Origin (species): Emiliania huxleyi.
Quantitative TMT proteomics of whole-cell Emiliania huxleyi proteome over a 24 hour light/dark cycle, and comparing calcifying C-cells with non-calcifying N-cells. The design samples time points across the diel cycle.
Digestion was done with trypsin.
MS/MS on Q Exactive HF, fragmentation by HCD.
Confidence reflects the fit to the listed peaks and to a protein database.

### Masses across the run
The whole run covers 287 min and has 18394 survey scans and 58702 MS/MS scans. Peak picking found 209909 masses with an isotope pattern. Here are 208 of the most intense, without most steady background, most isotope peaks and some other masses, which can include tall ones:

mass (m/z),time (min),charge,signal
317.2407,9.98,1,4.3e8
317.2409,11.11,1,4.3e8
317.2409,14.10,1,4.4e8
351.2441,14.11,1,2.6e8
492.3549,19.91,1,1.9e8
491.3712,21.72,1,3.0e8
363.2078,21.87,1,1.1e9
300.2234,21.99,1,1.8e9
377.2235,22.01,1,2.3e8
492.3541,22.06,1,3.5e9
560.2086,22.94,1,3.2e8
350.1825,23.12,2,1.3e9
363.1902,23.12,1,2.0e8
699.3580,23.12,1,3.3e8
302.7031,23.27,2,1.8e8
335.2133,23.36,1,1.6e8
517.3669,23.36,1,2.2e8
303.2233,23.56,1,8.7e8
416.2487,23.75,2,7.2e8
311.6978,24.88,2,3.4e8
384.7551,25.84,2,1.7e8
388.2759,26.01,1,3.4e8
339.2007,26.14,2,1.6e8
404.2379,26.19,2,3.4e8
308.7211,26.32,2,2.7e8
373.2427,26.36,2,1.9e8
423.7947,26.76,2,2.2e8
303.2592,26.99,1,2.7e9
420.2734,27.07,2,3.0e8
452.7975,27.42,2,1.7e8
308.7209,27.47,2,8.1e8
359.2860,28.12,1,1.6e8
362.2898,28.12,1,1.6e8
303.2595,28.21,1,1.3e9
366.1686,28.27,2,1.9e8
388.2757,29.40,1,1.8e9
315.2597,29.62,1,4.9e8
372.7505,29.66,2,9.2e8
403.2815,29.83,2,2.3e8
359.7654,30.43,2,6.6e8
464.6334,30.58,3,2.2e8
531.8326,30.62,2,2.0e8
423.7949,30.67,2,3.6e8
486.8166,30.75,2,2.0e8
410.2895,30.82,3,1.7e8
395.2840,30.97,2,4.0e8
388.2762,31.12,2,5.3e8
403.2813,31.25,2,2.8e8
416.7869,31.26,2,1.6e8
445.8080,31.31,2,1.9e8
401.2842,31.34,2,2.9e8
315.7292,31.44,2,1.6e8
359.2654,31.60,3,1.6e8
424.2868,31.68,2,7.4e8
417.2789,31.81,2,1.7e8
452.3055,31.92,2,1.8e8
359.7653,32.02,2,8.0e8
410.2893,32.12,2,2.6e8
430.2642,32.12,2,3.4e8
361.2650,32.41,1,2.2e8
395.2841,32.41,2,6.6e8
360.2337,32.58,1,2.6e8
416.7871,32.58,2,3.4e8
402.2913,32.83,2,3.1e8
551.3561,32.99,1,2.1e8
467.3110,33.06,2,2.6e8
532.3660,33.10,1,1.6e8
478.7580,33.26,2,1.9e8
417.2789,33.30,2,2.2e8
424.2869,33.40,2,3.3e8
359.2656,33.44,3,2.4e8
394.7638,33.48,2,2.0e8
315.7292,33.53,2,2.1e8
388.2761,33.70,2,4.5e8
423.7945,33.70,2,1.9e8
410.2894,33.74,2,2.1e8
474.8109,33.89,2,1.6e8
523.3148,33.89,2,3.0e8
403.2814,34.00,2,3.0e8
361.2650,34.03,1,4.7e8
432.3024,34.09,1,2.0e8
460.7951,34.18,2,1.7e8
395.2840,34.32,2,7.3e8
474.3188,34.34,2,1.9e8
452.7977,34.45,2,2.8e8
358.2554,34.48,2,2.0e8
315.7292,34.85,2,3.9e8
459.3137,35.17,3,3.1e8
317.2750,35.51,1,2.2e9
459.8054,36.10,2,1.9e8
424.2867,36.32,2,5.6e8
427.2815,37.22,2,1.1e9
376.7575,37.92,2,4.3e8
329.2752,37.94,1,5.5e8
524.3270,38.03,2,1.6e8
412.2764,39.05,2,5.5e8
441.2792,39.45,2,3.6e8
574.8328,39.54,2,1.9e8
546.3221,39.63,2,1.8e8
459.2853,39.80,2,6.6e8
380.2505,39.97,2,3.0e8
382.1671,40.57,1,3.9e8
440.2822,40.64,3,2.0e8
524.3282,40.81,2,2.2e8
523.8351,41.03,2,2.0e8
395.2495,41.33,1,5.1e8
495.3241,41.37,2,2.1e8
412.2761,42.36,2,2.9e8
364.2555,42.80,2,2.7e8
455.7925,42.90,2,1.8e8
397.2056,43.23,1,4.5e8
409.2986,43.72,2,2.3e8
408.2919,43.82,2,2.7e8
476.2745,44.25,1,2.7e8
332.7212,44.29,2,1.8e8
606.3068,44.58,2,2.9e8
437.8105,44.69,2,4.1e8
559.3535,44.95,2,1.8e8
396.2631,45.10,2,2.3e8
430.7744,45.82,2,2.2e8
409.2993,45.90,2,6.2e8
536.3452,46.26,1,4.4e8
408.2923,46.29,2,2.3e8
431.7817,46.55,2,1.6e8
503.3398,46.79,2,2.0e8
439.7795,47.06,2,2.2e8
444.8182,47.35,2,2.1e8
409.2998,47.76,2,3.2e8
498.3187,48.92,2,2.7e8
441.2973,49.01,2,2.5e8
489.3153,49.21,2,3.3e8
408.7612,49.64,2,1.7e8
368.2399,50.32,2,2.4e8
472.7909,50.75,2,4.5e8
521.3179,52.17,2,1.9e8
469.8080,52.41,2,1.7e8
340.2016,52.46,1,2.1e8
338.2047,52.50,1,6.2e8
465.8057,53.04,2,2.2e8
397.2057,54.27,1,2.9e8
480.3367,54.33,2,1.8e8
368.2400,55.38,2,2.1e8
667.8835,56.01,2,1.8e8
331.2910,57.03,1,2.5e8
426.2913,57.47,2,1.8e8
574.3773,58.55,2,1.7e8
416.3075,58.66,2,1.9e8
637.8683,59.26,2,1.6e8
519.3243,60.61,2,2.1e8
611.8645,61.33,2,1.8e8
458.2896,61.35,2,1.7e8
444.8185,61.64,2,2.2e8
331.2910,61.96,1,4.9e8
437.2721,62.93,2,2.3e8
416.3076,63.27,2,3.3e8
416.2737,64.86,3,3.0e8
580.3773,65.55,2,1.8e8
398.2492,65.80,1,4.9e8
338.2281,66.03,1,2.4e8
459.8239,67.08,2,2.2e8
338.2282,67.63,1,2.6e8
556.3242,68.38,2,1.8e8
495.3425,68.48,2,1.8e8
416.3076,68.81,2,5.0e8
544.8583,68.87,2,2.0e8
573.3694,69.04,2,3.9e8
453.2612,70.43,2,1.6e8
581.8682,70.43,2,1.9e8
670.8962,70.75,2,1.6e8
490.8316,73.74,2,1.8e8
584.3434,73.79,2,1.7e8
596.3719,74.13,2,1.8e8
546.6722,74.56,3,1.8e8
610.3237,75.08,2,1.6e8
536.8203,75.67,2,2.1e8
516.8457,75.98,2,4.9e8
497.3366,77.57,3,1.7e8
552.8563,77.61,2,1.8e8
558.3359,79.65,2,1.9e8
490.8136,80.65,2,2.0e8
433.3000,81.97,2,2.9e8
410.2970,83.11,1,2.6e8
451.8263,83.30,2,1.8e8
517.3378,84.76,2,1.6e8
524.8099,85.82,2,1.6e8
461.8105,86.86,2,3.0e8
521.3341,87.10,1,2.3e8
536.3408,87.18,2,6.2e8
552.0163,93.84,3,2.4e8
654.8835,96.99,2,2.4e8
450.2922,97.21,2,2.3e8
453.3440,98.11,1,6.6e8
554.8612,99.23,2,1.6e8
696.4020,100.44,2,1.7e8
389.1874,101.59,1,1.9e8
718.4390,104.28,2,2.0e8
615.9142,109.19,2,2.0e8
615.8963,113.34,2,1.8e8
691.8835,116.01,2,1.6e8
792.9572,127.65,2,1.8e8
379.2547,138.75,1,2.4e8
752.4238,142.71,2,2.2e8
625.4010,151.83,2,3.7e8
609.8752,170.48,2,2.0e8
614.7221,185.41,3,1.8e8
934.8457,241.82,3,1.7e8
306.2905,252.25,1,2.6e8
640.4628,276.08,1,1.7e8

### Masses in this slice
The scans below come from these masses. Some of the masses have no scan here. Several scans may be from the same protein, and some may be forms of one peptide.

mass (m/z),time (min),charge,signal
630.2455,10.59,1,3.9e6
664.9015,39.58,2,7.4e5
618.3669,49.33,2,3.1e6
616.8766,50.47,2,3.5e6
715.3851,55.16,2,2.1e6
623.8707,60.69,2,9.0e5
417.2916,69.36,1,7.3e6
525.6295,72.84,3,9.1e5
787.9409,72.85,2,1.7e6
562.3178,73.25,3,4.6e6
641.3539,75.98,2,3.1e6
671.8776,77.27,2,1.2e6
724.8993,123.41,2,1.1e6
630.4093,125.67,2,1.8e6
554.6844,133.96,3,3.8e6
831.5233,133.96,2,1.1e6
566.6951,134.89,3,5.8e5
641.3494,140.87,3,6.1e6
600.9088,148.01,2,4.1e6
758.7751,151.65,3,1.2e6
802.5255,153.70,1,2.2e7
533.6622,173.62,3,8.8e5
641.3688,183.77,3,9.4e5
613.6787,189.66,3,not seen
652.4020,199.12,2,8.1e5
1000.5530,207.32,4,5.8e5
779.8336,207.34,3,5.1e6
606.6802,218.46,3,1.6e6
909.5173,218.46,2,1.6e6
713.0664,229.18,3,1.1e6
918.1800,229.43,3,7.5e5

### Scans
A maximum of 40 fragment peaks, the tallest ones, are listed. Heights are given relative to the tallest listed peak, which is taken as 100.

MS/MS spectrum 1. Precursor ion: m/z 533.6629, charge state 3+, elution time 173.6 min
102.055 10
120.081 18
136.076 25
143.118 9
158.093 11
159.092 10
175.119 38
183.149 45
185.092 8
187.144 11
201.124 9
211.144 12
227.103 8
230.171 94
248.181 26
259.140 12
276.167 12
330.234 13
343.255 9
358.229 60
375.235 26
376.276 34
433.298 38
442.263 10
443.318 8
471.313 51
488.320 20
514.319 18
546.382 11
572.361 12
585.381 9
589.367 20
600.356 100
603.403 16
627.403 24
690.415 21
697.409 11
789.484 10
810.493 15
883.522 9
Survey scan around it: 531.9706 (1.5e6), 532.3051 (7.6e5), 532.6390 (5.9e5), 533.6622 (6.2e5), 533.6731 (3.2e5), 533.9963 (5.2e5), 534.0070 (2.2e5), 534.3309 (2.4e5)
Peak assignments: y1 +R 175.12 | y2 +T 276.17 | y3 +V 375.24 | y4 +I 488.32 | y5 +T 589.37 | y6 +T 690.42 | y7 +V 789.48 | b1 +(tmt)-Q 358.23 | b2 +L 471.31 | b3 +E 600.36 | b4 +P 697.41 | b5 +I 810.49 | y1-NH3 158.09 | y2-NH3 259.14 | a1 330.23 | a2 443.32 | a3 572.36 | internal PI-CO 183.15 | internal VT 201.12 | internal PI 211.14 | internal EP 227.10 | imm(E) 102.06 | cleaved tag 230.17
Peptide candidates:
#1 (tmt)-QLEPIVTTIVTR (confidence 99%)

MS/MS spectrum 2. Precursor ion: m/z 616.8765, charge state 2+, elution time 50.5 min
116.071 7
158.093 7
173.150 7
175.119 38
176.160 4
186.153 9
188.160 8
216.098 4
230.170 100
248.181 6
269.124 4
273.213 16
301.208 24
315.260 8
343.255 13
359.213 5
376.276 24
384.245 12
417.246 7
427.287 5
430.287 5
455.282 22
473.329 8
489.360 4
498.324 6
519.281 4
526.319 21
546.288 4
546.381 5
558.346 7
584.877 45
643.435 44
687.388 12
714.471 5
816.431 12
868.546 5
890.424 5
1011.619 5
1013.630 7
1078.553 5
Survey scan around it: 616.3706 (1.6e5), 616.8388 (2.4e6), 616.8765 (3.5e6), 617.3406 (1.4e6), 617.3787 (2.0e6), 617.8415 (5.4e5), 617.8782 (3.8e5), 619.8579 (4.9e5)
Peak assignments: y1 +K(tmt) 376.28 | y2 +L 489.36 | y3 +G 546.38 | y4 +P 643.44 | y5 +A 714.47 | b1 +(tmt)-A 301.21 | b3 +M(ox)A 519.28 | y7-CH4SO 868.55 | b2-CH4SO 384.25 | b3-CH4SO 455.28 | b4-CH4SO 526.32 | a1 273.21 | prec-CH4SO++ 584.88 | cleaved tag 230.17
Peptide candidates:
#1 (tmt)-AM(ox)AAPGLK(tmt) (confidence 99%)
Likely interfering peptide: (tmt)-LSQEEIER (2+), giving y1 175.12 | y3 417.25 | b2 430.29 | y4 546.29 | b3 558.35 | b4 687.39 | b5 816.43 | y7 890.42

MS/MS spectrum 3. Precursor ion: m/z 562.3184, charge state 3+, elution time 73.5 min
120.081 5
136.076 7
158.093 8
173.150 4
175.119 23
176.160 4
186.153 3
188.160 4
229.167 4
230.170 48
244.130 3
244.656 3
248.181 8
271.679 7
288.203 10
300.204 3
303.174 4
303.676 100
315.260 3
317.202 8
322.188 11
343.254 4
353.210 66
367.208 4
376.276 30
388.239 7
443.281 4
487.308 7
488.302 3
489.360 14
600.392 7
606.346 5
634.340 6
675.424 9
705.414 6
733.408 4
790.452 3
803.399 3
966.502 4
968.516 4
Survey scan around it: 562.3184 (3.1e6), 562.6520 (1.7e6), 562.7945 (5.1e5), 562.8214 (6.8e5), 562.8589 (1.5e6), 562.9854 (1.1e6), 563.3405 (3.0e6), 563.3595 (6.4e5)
Peak assignments: nothing assigned
Peptide candidates: no reliable match

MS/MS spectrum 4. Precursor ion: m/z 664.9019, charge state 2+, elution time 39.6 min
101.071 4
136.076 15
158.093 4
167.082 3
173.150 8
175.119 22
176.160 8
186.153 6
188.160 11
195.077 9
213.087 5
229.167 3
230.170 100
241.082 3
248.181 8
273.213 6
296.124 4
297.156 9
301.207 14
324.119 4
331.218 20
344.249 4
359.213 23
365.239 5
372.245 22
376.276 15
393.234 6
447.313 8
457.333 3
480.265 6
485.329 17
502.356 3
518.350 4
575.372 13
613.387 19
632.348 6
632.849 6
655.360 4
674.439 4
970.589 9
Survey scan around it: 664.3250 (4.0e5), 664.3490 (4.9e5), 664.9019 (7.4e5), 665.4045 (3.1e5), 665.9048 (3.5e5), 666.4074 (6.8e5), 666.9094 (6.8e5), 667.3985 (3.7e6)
Peak assignments: y1 +K(tmt) 376.28 | y2 +A 447.31 | y3 +A 518.35 | y4 +G 575.37 | y5 +V 674.44 | y8 +PAQ 970.59 | b1 +(tmt)-E 359.21 | b4 +PAQ 655.36 | a1 331.22 | internal PAQ 297.16 | imm(Q) 101.07 | cleaved tag 230.17
Peptide candidates:
#1 (tmt)-EPAQVGAAK(tmt) (confidence 99%)

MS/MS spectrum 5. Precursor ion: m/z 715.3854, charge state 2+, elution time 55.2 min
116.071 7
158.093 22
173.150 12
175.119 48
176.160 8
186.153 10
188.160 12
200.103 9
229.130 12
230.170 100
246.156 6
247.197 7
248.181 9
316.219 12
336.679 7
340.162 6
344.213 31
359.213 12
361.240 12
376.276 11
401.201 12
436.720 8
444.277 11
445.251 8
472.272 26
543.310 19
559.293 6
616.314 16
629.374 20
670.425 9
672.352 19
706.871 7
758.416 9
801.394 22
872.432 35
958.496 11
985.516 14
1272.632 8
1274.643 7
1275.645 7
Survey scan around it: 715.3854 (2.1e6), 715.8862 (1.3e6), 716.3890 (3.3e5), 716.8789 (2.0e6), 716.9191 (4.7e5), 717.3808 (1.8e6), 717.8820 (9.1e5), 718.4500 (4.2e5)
Peak assignments: y1 +R 175.12 | y2 +A 246.16 | y4 +AQ 445.25 | y6 +AL 629.37 | y7 +E 758.42 | y9 +AE 958.50 | b1 +(tmt)-N 344.21 | b2 +Q 472.27 | b3 +A 543.31 | b4 +E 672.35 | b5 +E 801.39 | b6 +A 872.43 | b7 +L 985.52 | y1-NH3 158.09 | y2-NH3 229.13 | a1 316.22 | a2 444.28 | prec-NH3++ 706.87 | internal QA 200.10 | cleaved tag 230.17
Peptide candidates:
#1 (tmt)-NQAEEALAQAR (confidence 99%)

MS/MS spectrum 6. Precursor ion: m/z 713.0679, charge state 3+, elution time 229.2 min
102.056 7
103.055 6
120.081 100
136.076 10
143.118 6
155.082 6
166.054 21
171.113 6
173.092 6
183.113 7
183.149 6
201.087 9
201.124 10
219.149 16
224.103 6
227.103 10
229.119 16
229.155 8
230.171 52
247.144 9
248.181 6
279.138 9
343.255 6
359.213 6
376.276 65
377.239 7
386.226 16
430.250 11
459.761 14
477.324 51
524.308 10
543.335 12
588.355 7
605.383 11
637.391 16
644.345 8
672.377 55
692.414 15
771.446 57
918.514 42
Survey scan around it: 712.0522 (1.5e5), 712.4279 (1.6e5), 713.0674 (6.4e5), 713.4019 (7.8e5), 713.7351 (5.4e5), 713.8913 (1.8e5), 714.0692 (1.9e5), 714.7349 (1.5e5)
Peak assignments: y1 +K(tmt) 376.28 | y2 +T 477.32 | y3 +Q 605.38 | y4 +S 692.41 | b1 +(tmt)-E 359.21 | b2 +A 430.25 | b3 +L 543.34 | b4 +E 672.38 | b5 +V 771.45 | b6 +F 918.51 | y3-NH3 588.36 | internal VA-CO 143.12 | internal VA 171.11 | internal AE-CO 173.09 | internal AE 201.09 | internal EV-CO 201.12 | internal VF-CO 219.15 | internal EV 229.12 | internal VF 247.14 | imm(E) 102.06 | imm(F) 120.08 | cleaved tag 230.17
Peptide candidates:
#1 (tmt)-EALEVFVEVAESQTK(tmt) (confidence 99%)

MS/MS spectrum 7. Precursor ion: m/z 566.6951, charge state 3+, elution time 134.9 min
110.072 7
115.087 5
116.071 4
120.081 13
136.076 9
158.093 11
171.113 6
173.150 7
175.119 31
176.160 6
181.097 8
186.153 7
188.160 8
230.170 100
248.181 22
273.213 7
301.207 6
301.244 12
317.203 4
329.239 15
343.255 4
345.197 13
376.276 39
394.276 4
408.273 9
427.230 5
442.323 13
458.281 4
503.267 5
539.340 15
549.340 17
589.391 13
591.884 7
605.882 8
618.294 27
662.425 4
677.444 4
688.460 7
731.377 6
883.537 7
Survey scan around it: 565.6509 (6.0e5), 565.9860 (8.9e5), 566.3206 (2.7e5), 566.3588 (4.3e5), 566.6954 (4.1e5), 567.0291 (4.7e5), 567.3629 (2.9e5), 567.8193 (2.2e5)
Peak assignments: y1 +R 175.12 | y5++ 301.21 | y8 +PAN 883.54 | y10++ +LK(tmt) 677.44 | b1 +(tmt)-D 345.20 | b2 +L 458.28 | b3++ +K(tmt) 408.27 | b6++ +PAN 549.34 | b7++ +I 605.88 | b8++ +L 662.43 | y1-NH3 158.09 | a1 317.20 | cleaved tag 230.17
Peptide candidates:
#1 (tmt)-DLK(tmt)PANILISR (confidence 99%)

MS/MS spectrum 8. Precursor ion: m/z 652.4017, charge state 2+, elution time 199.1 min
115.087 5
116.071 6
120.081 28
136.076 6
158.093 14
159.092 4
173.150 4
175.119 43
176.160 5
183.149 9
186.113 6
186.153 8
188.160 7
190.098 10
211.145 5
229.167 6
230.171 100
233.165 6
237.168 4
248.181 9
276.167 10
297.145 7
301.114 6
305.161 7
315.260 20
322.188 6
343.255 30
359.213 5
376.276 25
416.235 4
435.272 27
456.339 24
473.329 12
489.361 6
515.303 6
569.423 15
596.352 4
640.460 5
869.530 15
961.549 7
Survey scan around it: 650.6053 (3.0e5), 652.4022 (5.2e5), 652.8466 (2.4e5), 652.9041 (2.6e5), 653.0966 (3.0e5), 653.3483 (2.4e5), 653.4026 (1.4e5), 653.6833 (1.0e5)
Peak assignments: y1 +R 175.12 | y2 +F 322.19 | y3 +L 435.27 | y8 961.55 | b1 +(tmt)-I 343.26 | b2 +L 456.34 | b3 +I 569.42 | b4 +A 640.46 | b6 +ND 869.53 | y1-NH3 158.09 | y2-NH3 305.16 | a1 315.26 | internal AND 301.11 | imm(F) 120.08 | cleaved tag 230.17
Peptide candidates:
#1 (tmt)-ILIANDLFR (confidence 99%)

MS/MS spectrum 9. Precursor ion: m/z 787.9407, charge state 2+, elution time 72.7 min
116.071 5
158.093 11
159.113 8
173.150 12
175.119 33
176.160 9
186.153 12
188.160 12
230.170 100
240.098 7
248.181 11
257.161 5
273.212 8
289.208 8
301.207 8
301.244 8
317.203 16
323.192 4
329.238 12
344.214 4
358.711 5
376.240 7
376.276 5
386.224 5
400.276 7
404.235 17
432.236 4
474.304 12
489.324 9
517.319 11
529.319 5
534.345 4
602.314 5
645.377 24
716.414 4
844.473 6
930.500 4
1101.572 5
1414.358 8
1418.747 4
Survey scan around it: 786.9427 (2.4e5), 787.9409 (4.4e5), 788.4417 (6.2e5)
Peak assignments: y1 +R 175.12 | y4 +LSV 474.30 | y8 930.50 | b1 +(tmt)-S 317.20 | b2 +S 404.24 | b3 +L 517.32 | b4 +Q 645.38 | b5 +A 716.41 | b6 +Q 844.47 | b8 +QE 1101.57 | y1-NH3 158.09 | y2-NH3 257.16 | b2-H2O 386.22 | a1 289.21 | a2 376.24 | a3 489.32 | cleaved tag 230.17
Peptide candidates:
#1 (tmt)-SSLQAQQELSVR (confidence 99%)

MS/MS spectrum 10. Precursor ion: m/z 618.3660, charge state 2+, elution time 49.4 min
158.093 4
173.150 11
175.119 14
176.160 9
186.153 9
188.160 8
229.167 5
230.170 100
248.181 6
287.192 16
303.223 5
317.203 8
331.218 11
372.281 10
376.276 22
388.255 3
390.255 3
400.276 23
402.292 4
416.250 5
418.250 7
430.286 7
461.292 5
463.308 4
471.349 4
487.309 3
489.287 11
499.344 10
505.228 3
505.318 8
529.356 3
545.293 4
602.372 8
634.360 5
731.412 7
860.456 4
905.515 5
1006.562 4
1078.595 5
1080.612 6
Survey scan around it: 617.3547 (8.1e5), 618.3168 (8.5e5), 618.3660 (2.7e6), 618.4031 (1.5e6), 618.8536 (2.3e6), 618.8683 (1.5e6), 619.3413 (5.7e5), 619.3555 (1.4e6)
Peak assignments: y1 +K(tmt) 376.28 | y2 +E 505.32 | y3 +E 634.36 | y6 +SAL 905.52 | b1 +(tmt)-T 331.22 | b2 +S 418.25 | b3 +A 489.29 | b4 +L 602.37 | b5 +E 731.41 | b6 +E 860.46 | y2-H2O 487.31 | a1 303.22 | a2 390.26 | a3 461.29 | cleaved tag 230.17
Peptide candidates:
#1 (tmt)-TSALEEK(tmt) (confidence 99%)

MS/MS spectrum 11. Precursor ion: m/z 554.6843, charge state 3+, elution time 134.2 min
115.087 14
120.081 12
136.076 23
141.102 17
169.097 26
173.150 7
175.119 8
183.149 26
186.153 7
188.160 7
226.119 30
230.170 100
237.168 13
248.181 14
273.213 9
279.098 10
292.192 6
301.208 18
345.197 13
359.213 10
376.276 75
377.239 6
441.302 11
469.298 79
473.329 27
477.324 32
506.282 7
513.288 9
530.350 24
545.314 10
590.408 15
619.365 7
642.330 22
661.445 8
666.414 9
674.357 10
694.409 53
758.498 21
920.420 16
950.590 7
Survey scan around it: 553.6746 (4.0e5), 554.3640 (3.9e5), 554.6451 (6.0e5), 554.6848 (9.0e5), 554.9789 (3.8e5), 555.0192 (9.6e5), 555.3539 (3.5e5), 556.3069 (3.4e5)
Peak assignments: y1 +K(tmt) 376.28 | y2 +T 477.32 | y3 +I 590.41 | y4 +A 661.45 | y5 +P 758.50 | b1 +(tmt)-A 301.21 | b3 +PA 469.30 | b5 +PQ 694.41 | a1 273.21 | a3 441.30 | a5 666.41 | cleaved tag 230.17
Peptide candidates:
#1 (tmt)-APAPQPLPAITK(tmt) (confidence 99%)

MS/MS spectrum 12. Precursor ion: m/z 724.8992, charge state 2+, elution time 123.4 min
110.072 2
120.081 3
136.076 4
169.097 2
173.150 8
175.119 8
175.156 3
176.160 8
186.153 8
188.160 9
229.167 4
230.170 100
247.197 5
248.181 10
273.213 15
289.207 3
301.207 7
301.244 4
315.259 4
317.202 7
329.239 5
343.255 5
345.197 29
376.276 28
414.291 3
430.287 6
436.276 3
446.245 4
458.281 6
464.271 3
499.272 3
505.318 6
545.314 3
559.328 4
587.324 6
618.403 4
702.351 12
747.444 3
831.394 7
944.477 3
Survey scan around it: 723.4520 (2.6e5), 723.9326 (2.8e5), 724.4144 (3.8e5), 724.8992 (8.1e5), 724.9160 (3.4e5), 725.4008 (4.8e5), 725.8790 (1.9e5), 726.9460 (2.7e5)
Peak assignments: y1 +K(tmt) 376.28 | y2 +E 505.32 | y3 +L 618.40 | y4 +E 747.44 | b1 +(tmt)-D 345.20 | b2 +L 458.28 | b3 +E 587.32 | b4 +D 702.35 | b5 +E 831.39 | b6 +L 944.48 | a1 317.20 | a2 430.29 | a3 559.33 | cleaved tag 230.17
Peptide candidates:
#1 (tmt)-DLEDELEK(tmt) (confidence 99%)

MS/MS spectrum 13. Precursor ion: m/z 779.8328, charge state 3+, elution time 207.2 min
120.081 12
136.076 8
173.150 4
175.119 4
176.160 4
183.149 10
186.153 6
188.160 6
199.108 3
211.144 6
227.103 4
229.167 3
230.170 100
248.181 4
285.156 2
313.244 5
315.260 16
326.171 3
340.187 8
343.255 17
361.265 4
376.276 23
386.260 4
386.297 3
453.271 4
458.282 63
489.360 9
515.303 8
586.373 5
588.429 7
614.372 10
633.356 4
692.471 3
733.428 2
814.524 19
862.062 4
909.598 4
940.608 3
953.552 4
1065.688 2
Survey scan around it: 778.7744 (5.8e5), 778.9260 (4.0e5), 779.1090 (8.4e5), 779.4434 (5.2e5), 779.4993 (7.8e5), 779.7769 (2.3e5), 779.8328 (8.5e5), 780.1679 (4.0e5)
Peak assignments: nothing assigned
Peptide candidates: none found

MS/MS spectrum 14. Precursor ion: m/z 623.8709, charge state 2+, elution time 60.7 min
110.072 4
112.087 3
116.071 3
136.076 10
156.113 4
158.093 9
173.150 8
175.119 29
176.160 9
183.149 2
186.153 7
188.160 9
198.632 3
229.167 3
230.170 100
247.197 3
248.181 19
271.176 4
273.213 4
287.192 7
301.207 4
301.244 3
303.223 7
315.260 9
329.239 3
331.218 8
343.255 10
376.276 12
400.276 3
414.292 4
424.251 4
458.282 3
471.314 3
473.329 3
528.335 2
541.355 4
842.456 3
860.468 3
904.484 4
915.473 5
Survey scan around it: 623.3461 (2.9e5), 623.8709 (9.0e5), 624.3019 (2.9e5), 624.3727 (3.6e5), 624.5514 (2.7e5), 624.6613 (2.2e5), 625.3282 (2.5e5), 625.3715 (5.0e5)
Peak assignments: y1 +R 175.12 | y9 904.48 | b1 +(tmt)-L 343.26 | b2 +A 414.29 | b3 +G 471.31 | b7 860.47 | y1-NH3 158.09 | y2-NH3 271.18 | b7-H2O 842.46 | a1 315.26 | imm(R-NH3) 112.09 | cleaved tag 230.17
Peptide candidates:
#1 (tmt)-LAGTNSSVIR (confidence 99%)

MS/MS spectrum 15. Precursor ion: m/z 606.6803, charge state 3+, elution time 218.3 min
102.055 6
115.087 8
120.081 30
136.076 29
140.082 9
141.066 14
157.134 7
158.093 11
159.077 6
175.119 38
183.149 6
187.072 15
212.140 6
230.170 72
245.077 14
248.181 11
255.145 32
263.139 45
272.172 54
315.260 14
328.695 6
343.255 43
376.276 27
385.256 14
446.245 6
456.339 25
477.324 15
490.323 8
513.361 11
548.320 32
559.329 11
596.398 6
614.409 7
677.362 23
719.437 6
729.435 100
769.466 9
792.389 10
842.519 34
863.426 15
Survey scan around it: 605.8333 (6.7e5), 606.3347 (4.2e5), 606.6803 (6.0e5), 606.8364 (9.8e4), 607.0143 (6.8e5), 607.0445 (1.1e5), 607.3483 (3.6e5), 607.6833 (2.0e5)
Peak assignments: y1 +R 175.12 | y2 +P 272.17 | y3 +L 385.26 | y4 +Y 548.32 | y5 +E 677.36 | y6 +D 792.39 | y7 +A 863.43 | b1 +(tmt)-L 343.26 | b2 +L 456.34 | b3 +G 513.36 | b4 +T 614.41 | b5 +D 729.44 | b6 +L 842.52 | y1-NH3 158.09 | y2-NH3 255.15 | b4-H2O 596.40 | a1 315.26 | internal GT-H2O 141.07 | internal GT 159.08 | internal AD 187.07 | internal DE 245.08 | imm(E) 102.06 | imm(Y) 136.08 | cleaved tag 230.17
Peptide candidates:
#1 (tmt)-LLGTDLIADEYLPR (confidence 99%)

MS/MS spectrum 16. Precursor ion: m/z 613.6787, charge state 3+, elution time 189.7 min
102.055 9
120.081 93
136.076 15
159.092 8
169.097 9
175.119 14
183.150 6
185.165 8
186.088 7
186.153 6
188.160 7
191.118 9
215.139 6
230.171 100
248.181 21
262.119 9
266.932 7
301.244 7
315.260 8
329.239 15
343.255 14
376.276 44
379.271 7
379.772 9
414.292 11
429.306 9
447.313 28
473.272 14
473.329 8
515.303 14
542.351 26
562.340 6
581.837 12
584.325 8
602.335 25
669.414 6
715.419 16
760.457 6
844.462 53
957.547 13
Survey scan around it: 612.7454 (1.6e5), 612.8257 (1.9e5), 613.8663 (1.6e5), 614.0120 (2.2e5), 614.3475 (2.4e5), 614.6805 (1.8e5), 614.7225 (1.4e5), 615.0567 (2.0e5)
Peak assignments: y1 +K(tmt) 376.28 | y2 +A 447.31 | y3 +D 562.34 | b1 +(tmt)-L 343.26 | b2 +A 414.29 | b3 +Q 542.35 | b5 +AF 760.46 | y2-H2O 429.31 | a1 315.26 | imm(F) 120.08 | cleaved tag 230.17
Peptide candidates:
#1 (tmt)-LAQAFNAFANDAK(tmt) (confidence 99%)

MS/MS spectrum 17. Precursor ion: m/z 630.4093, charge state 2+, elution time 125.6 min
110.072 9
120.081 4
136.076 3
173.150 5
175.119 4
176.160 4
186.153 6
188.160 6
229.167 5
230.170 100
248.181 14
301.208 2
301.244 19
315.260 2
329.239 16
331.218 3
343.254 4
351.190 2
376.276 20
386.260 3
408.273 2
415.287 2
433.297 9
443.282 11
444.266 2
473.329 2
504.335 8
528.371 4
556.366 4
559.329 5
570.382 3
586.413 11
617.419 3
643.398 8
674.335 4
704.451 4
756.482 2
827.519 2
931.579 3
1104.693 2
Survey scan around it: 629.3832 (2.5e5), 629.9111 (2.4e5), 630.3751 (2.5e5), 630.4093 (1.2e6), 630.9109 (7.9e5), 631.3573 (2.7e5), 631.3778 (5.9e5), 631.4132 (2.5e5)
Peak assignments: y1 +K(tmt) 376.28 | y2 +G 433.30 | y3 +A 504.34 | y4 +L 617.42 | y5 +S 704.45 | y7 +NL 931.58 | b1 +(tmt)-V 329.24 | b2 +N 443.28 | b3 +L 556.37 | b4 +S 643.40 | b5 +L 756.48 | b6 +A 827.52 | a1 301.24 | a2 415.29 | a3 528.37 | cleaved tag 230.17
Peptide candidates:
#1 (tmt)-VNLSLAGK(tmt) (confidence 99%)

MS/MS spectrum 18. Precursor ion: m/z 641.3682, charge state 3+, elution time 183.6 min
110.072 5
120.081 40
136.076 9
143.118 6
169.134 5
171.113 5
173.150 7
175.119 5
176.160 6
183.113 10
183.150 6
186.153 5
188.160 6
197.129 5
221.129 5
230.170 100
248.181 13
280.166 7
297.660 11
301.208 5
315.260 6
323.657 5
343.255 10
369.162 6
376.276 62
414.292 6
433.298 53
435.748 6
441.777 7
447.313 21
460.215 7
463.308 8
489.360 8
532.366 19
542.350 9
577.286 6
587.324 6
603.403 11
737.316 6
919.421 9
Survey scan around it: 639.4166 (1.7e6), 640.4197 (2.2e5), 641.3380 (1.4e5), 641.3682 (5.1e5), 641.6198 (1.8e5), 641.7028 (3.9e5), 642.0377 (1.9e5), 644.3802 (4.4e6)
Peak assignments: y1 +K(tmt) 376.28 | y2 +G 433.30 | y3 +V 532.37 | y4 +A 603.40 | b1 +(tmt)-A 301.21 | b3 +M(ox)E 577.29 | b4 +C(cam) 737.32 | b6-H2O 919.42 | cleaved tag 230.17
Peptide candidates:
#1 (tmt)-AM(ox)EC(cam)ISLIGVAVGK(tmt) (confidence 99%)

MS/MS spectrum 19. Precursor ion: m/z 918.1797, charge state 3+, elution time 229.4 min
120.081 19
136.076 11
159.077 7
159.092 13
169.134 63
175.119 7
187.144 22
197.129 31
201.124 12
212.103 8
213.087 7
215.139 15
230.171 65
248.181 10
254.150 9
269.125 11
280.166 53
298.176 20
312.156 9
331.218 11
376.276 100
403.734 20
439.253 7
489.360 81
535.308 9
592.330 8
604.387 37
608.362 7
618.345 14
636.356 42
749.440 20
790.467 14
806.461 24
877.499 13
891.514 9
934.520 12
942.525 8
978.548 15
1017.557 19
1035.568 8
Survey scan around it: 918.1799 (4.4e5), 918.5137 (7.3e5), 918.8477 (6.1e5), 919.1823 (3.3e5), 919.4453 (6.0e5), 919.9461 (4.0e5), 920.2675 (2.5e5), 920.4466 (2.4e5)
Peak assignments: nothing assigned
Peptide candidates: none found

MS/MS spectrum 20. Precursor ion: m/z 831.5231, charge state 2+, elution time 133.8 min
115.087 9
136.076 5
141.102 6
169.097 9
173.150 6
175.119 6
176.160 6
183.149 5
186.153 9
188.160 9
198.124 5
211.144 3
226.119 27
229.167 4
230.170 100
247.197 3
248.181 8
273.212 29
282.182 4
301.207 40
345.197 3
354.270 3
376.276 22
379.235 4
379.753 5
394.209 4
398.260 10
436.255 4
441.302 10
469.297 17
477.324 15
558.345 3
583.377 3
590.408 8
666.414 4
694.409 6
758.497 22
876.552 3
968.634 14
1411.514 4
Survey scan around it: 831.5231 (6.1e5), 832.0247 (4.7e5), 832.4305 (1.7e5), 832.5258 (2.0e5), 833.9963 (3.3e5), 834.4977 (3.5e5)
The same neutral mass as scan 11, at another charge and at about the same time. Recurring here: scan 11's b1, b3, b5, y1, y2, y3 and y5.
Peak assignments: y1 +K(tmt) 376.28 | y2 +T 477.32 | y3 +I 590.41 | y5 +PA 758.50 | y7 +PL 968.63 | b1 +(tmt)-A 301.21 | b2 +P 398.26 | b3 +A 469.30 | b5 +PQ 694.41 | a1 273.21 | a3 441.30 | a5 666.41 | internal PA-CO 141.10 | internal PA 169.10 | internal PL-CO 183.15 | internal PQ-CO 198.12 | internal PL 211.14 | internal PQ 226.12 | internal LPA 282.18 | internal PLPA 379.24 | internal PAPQ 394.21 | internal PQPL 436.26 | cleaved tag 230.17
Peptide candidates:
#1 (tmt)-APAPQPLPAITK(tmt) (confidence 99%)

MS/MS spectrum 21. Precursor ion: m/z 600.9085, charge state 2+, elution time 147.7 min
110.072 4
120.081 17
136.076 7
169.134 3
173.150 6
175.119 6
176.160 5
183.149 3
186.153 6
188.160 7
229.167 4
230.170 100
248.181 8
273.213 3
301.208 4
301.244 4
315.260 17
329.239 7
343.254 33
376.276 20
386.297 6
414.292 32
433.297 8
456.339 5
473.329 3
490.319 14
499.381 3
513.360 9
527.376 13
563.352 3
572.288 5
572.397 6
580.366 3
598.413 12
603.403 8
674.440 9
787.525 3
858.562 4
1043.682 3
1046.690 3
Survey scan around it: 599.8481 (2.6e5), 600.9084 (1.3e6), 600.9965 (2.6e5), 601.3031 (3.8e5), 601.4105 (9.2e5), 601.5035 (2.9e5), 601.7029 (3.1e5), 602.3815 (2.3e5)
Peak assignments: y1 +K(tmt) 376.28 | y2 +G 433.30 | y3 +G 490.32 | y4 +L 603.40 | y5 +A 674.44 | y6 +I 787.53 | y7 +A 858.56 | b1 +(tmt)-L 343.25 | b2 +A 414.29 | b3 +I 527.38 | b4 +A 598.41 | a1 315.26 | a2 386.30 | a3 499.38 | cleaved tag 230.17
Peptide candidates:
#1 (tmt)-LAIALGGK(tmt) (confidence 98%)

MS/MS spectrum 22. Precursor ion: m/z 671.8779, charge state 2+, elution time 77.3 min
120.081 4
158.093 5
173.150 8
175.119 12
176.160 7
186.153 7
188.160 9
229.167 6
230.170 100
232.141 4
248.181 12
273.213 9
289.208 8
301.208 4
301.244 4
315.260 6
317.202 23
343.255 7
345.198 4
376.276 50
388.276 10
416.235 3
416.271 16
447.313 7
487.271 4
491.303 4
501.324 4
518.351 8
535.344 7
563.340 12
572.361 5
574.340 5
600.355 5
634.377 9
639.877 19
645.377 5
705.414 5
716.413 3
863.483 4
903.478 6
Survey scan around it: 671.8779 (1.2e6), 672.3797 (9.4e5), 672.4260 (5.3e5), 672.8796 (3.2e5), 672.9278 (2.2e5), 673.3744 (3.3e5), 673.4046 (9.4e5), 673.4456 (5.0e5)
Peak assignments: y1 +K(tmt) 376.28 | y2 +D 491.30 | b1 +(tmt)-S 317.20 | b2 +V 416.27 | b3 +F 563.34 | b4 +A 634.38 | b5 +A 705.41 | y3-CH4SO 574.34 | y4-CH4SO 645.38 | y5-CH4SO 716.41 | y6-CH4SO 863.48 | b7-CH4SO 903.48 | a1 289.21 | a2 388.28 | a3 535.34 | prec-CH4SO++ 639.88 | imm(F) 120.08 | cleaved tag 230.17
Peptide candidates:
#1 (tmt)-SVFAAM(ox)DK(tmt) (confidence 95%)

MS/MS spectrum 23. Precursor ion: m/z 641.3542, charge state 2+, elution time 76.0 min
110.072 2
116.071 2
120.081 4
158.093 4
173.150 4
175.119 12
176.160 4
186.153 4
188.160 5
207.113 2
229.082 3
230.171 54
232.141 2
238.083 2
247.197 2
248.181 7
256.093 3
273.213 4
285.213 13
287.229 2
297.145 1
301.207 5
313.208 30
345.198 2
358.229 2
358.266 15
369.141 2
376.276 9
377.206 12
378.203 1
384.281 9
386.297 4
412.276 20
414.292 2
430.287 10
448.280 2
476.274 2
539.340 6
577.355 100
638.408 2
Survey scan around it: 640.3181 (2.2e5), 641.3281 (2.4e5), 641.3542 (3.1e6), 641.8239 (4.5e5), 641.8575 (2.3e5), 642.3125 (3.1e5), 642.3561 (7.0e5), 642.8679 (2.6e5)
Peak assignments: y1 +R 175.12 | b1 +(tmt)-A 301.21 | b2 +L 414.29 | y1-NH3 158.09 | a1 273.21 | a2 386.30 | imm(F) 120.08 | cleaved tag 230.17
Peptide candidates:
#1 (tmt)-ALGETTASFR (confidence 40%)

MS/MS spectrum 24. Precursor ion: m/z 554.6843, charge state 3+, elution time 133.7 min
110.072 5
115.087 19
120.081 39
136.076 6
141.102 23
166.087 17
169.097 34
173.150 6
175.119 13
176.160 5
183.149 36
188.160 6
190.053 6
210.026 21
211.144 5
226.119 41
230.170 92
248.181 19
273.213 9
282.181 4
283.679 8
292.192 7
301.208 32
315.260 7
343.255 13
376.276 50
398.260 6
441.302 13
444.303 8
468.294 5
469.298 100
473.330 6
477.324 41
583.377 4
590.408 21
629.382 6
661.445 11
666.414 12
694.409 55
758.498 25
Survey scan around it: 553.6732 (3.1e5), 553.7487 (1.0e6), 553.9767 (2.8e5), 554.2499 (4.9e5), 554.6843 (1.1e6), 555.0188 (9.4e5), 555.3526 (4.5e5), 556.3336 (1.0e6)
Same precursor as scan 11. Recurring here: that scan's b1, b3, b5, y1, y2, y3, y4 and y5.
Peak assignments: y1 +K(tmt) 376.28 | y2 +T 477.32 | y3 +I 590.41 | y4 +A 661.45 | y5 +P 758.50 | b1 +(tmt)-A 301.21 | b2 +P 398.26 | b3 +A 469.30 | b5 +PQ 694.41 | a1 273.21 | a3 441.30 | a5 666.41 | internal PA-CO 141.10 | internal PA 169.10 | internal PL-CO 183.15 | internal PL 211.14 | internal PQ 226.12 | internal LPA 282.18 | cleaved tag 230.17
Peptide candidates:
#1 (tmt)-APAPQPLPAITK(tmt) (confidence 99%)

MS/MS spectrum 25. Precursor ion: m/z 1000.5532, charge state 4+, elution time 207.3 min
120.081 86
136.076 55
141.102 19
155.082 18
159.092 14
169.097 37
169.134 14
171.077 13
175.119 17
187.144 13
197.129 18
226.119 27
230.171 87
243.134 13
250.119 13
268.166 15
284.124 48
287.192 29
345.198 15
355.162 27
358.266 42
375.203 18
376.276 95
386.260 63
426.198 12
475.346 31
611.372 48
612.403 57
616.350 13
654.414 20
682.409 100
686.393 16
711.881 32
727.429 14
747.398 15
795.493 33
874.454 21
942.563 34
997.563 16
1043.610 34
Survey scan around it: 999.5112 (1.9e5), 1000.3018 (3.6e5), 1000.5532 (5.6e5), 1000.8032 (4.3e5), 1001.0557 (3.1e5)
Peak assignments: y1 +K(tmt) 376.28 | y2 +V 475.35 | y3 +H 612.40 | y4 +D 727.43 | y7 +AAQ 997.56 | y12++ 711.88 | y13++ +A 747.40 | b1 +(tmt)-G 287.19 | b2 +V 386.26 | b5 +PAG 611.37 | b6 +A 682.41 | b7 +I 795.49 | b8 +F 942.56 | b9 +T 1043.61 | a2 358.27 | a6 654.41 | internal PA-CO 141.10 | internal PA 169.10 | internal VP-CO 169.13 | internal VP 197.13 | internal PAG 226.12 | internal VPA 268.17 | internal PAD 284.12 | internal APAD 355.16 | internal PADAA 426.20 | imm(F) 120.08 | cleaved tag 230.17
Peptide candidates:
#1 (tmt)-GVPAGAIFTPPPTINAGATLTSAAVAPADAAAAQDHVK(tmt) picked at isotope +1 (confidence 90%)

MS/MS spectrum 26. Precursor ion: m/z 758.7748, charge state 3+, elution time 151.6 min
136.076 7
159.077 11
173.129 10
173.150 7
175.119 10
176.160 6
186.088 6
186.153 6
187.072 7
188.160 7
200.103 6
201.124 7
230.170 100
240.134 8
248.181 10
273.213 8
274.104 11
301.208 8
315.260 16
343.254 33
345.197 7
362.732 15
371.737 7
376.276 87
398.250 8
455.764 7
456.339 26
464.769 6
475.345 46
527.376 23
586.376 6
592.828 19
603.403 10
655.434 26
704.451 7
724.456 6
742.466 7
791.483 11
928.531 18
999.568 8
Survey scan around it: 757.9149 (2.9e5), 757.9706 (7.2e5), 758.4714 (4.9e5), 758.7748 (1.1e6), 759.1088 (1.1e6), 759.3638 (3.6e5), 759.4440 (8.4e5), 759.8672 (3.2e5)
Peak assignments: y1 +K(tmt) 376.28 | y2 +V 475.35 | y3 +Q 603.40 | y4 +T 704.45 | y5 +S 791.48 | b1 +(tmt)-L 343.25 | b2 +L 456.34 | b3 +A 527.38 | b4 +Q 655.43 | b5 +S 742.47 | b7 +AD 928.53 | b8 +A 999.57 | y3-NH3 586.38 | b5-H2O 724.46 | a1 315.26 | internal SA 159.08 | internal VT-CO 173.13 | internal QG 186.09 | internal AD 187.07 | internal AQ 200.10 | internal VT 201.12 | internal SAD 274.10 | cleaved tag 230.17
Peptide candidates:
#1 (tmt)-LLAQSADAQGVTVSTQVK(tmt) (confidence 99%)

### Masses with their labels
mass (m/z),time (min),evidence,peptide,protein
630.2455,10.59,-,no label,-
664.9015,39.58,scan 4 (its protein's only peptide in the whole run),(tmt)-EPAQVGAAK(tmt),Uncharacterized protein (A0A7S3ST00) (rests on one peptide)
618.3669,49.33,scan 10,(tmt)-TSALEEK(tmt),Importin N-terminal domain-containing protein (A0A6U8SQD9)
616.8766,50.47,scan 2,(tmt)-AM(ox)AAPGLK(tmt),Sugar phosphate transporter domain-containing protein (R1EVH3)
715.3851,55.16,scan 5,(tmt)-NQAEEALAQAR,Importin N-terminal domain-containing protein (A0A6U8SQD9)
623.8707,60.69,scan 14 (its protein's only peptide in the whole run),(tmt)-LAGTNSSVIR,Peptidase A2 domain-containing protein (A0A7S3RDI3) (rests on one peptide)
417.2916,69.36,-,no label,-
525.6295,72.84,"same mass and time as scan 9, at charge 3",(tmt)-SSLQAQQELSVR,Importin N-terminal domain-containing protein (A0A6U8SQD9)
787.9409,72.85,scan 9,(tmt)-SSLQAQQELSVR,Importin N-terminal domain-containing protein (A0A6U8SQD9)
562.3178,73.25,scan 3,no label,-
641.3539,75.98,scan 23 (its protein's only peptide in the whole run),(tmt)-ALGETTASFR (only a guess),"IPR1, if the peptide is right (rests on one peptide)"
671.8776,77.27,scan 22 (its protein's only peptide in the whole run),(tmt)-SVFAAM(ox)DK(tmt),"2-oxoglutarate dehydrogenase, mitochondrial (R1D1C8) (rests on one peptide)"
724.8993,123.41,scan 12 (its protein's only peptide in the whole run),(tmt)-DLEDELEK(tmt),E2F/DP family winged-helix DNA-binding domain-containing protein (R1E9Q6) (rests on one peptide)
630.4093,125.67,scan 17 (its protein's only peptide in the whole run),(tmt)-VNLSLAGK(tmt),Uncharacterized protein (A0A7S3W5Y7) (rests on one peptide)
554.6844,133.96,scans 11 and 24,(tmt)-APAPQPLPAITK(tmt),Sugar phosphate transporter domain-containing protein (R1EVH3)
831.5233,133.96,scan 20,(tmt)-APAPQPLPAITK(tmt),Sugar phosphate transporter domain-containing protein (R1EVH3)
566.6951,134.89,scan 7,(tmt)-DLK(tmt)PANILISR,Protein kinase domain-containing protein (R1D742)
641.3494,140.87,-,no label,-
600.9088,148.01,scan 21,(tmt)-LAIALGGK(tmt),Importin N-terminal domain-containing protein (A0A6U8SQD9)
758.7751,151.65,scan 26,(tmt)-LLAQSADAQGVTVSTQVK(tmt),Importin N-terminal domain-containing protein (A0A6U8SQD9)
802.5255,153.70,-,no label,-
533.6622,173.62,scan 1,(tmt)-QLEPIVTTIVTR,Importin N-terminal domain-containing protein (A0A6U8SQD9)
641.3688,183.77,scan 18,(tmt)-AM(ox)EC(cam)ISLIGVAVGK(tmt),Importin N-terminal domain-containing protein (A0A6U8SQD9)
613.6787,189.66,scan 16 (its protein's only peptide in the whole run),(tmt)-LAQAFNAFANDAK(tmt),Calmodulin (A0A6V2RUG3) (rests on one peptide)
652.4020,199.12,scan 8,(tmt)-ILIANDLFR,Protein kinase domain-containing protein (R1D742)
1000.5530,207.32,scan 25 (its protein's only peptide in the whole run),(tmt)-GVPAGAIFTPPPTINAGATLTSAAVAPADAAAAQDHVK(tmt) picked at isotope +1,"2-oxoglutarate dehydrogenase, mitochondrial (R1D1C8) (rests on one peptide)"
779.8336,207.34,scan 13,no label,-
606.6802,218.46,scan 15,(tmt)-LLGTDLIADEYLPR,Importin N-terminal domain-containing protein (A0A6U8SQD9)
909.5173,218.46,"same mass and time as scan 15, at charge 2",(tmt)-LLGTDLIADEYLPR,Importin N-terminal domain-containing protein (A0A6U8SQD9)
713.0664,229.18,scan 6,(tmt)-EALEVFVEVAESQTK(tmt),Importin N-terminal domain-containing protein (A0A6U8SQD9)
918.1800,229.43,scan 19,no label,-

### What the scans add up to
- Scans 1, 5, 6, 9, 10, 15, 18, 21 and 26: 9 peptides of Importin N-terminal domain-containing protein (EHUX00137_LOCUS38117, A0A6U8SQD9). These scans cover residues 25-35, 72-89, 181-192, 240-254, 356-363, 406-417, 558-571, 677-683 and 1064-1077 of its 1119 residues.
- Scans 2, 11, 20 and 24: 2 peptides of Sugar phosphate transporter domain-containing protein (EMIHUDRAFT_416626, R1EVH3). These scans cover residues 79-90 and 202-209 of its 363 residues.
- Scans 7 and 8: 2 peptides of Protein kinase domain-containing protein (EMIHUDRAFT_439158, R1D742). These scans cover residues 149-159 and 418-426 of its 459 residues.
- Scans 22 and 25: 2 peptides of 2-oxoglutarate dehydrogenase, mitochondrial (EMIHUDRAFT_125355, R1D1C8). These scans cover residues 196-241 of its 279 residues.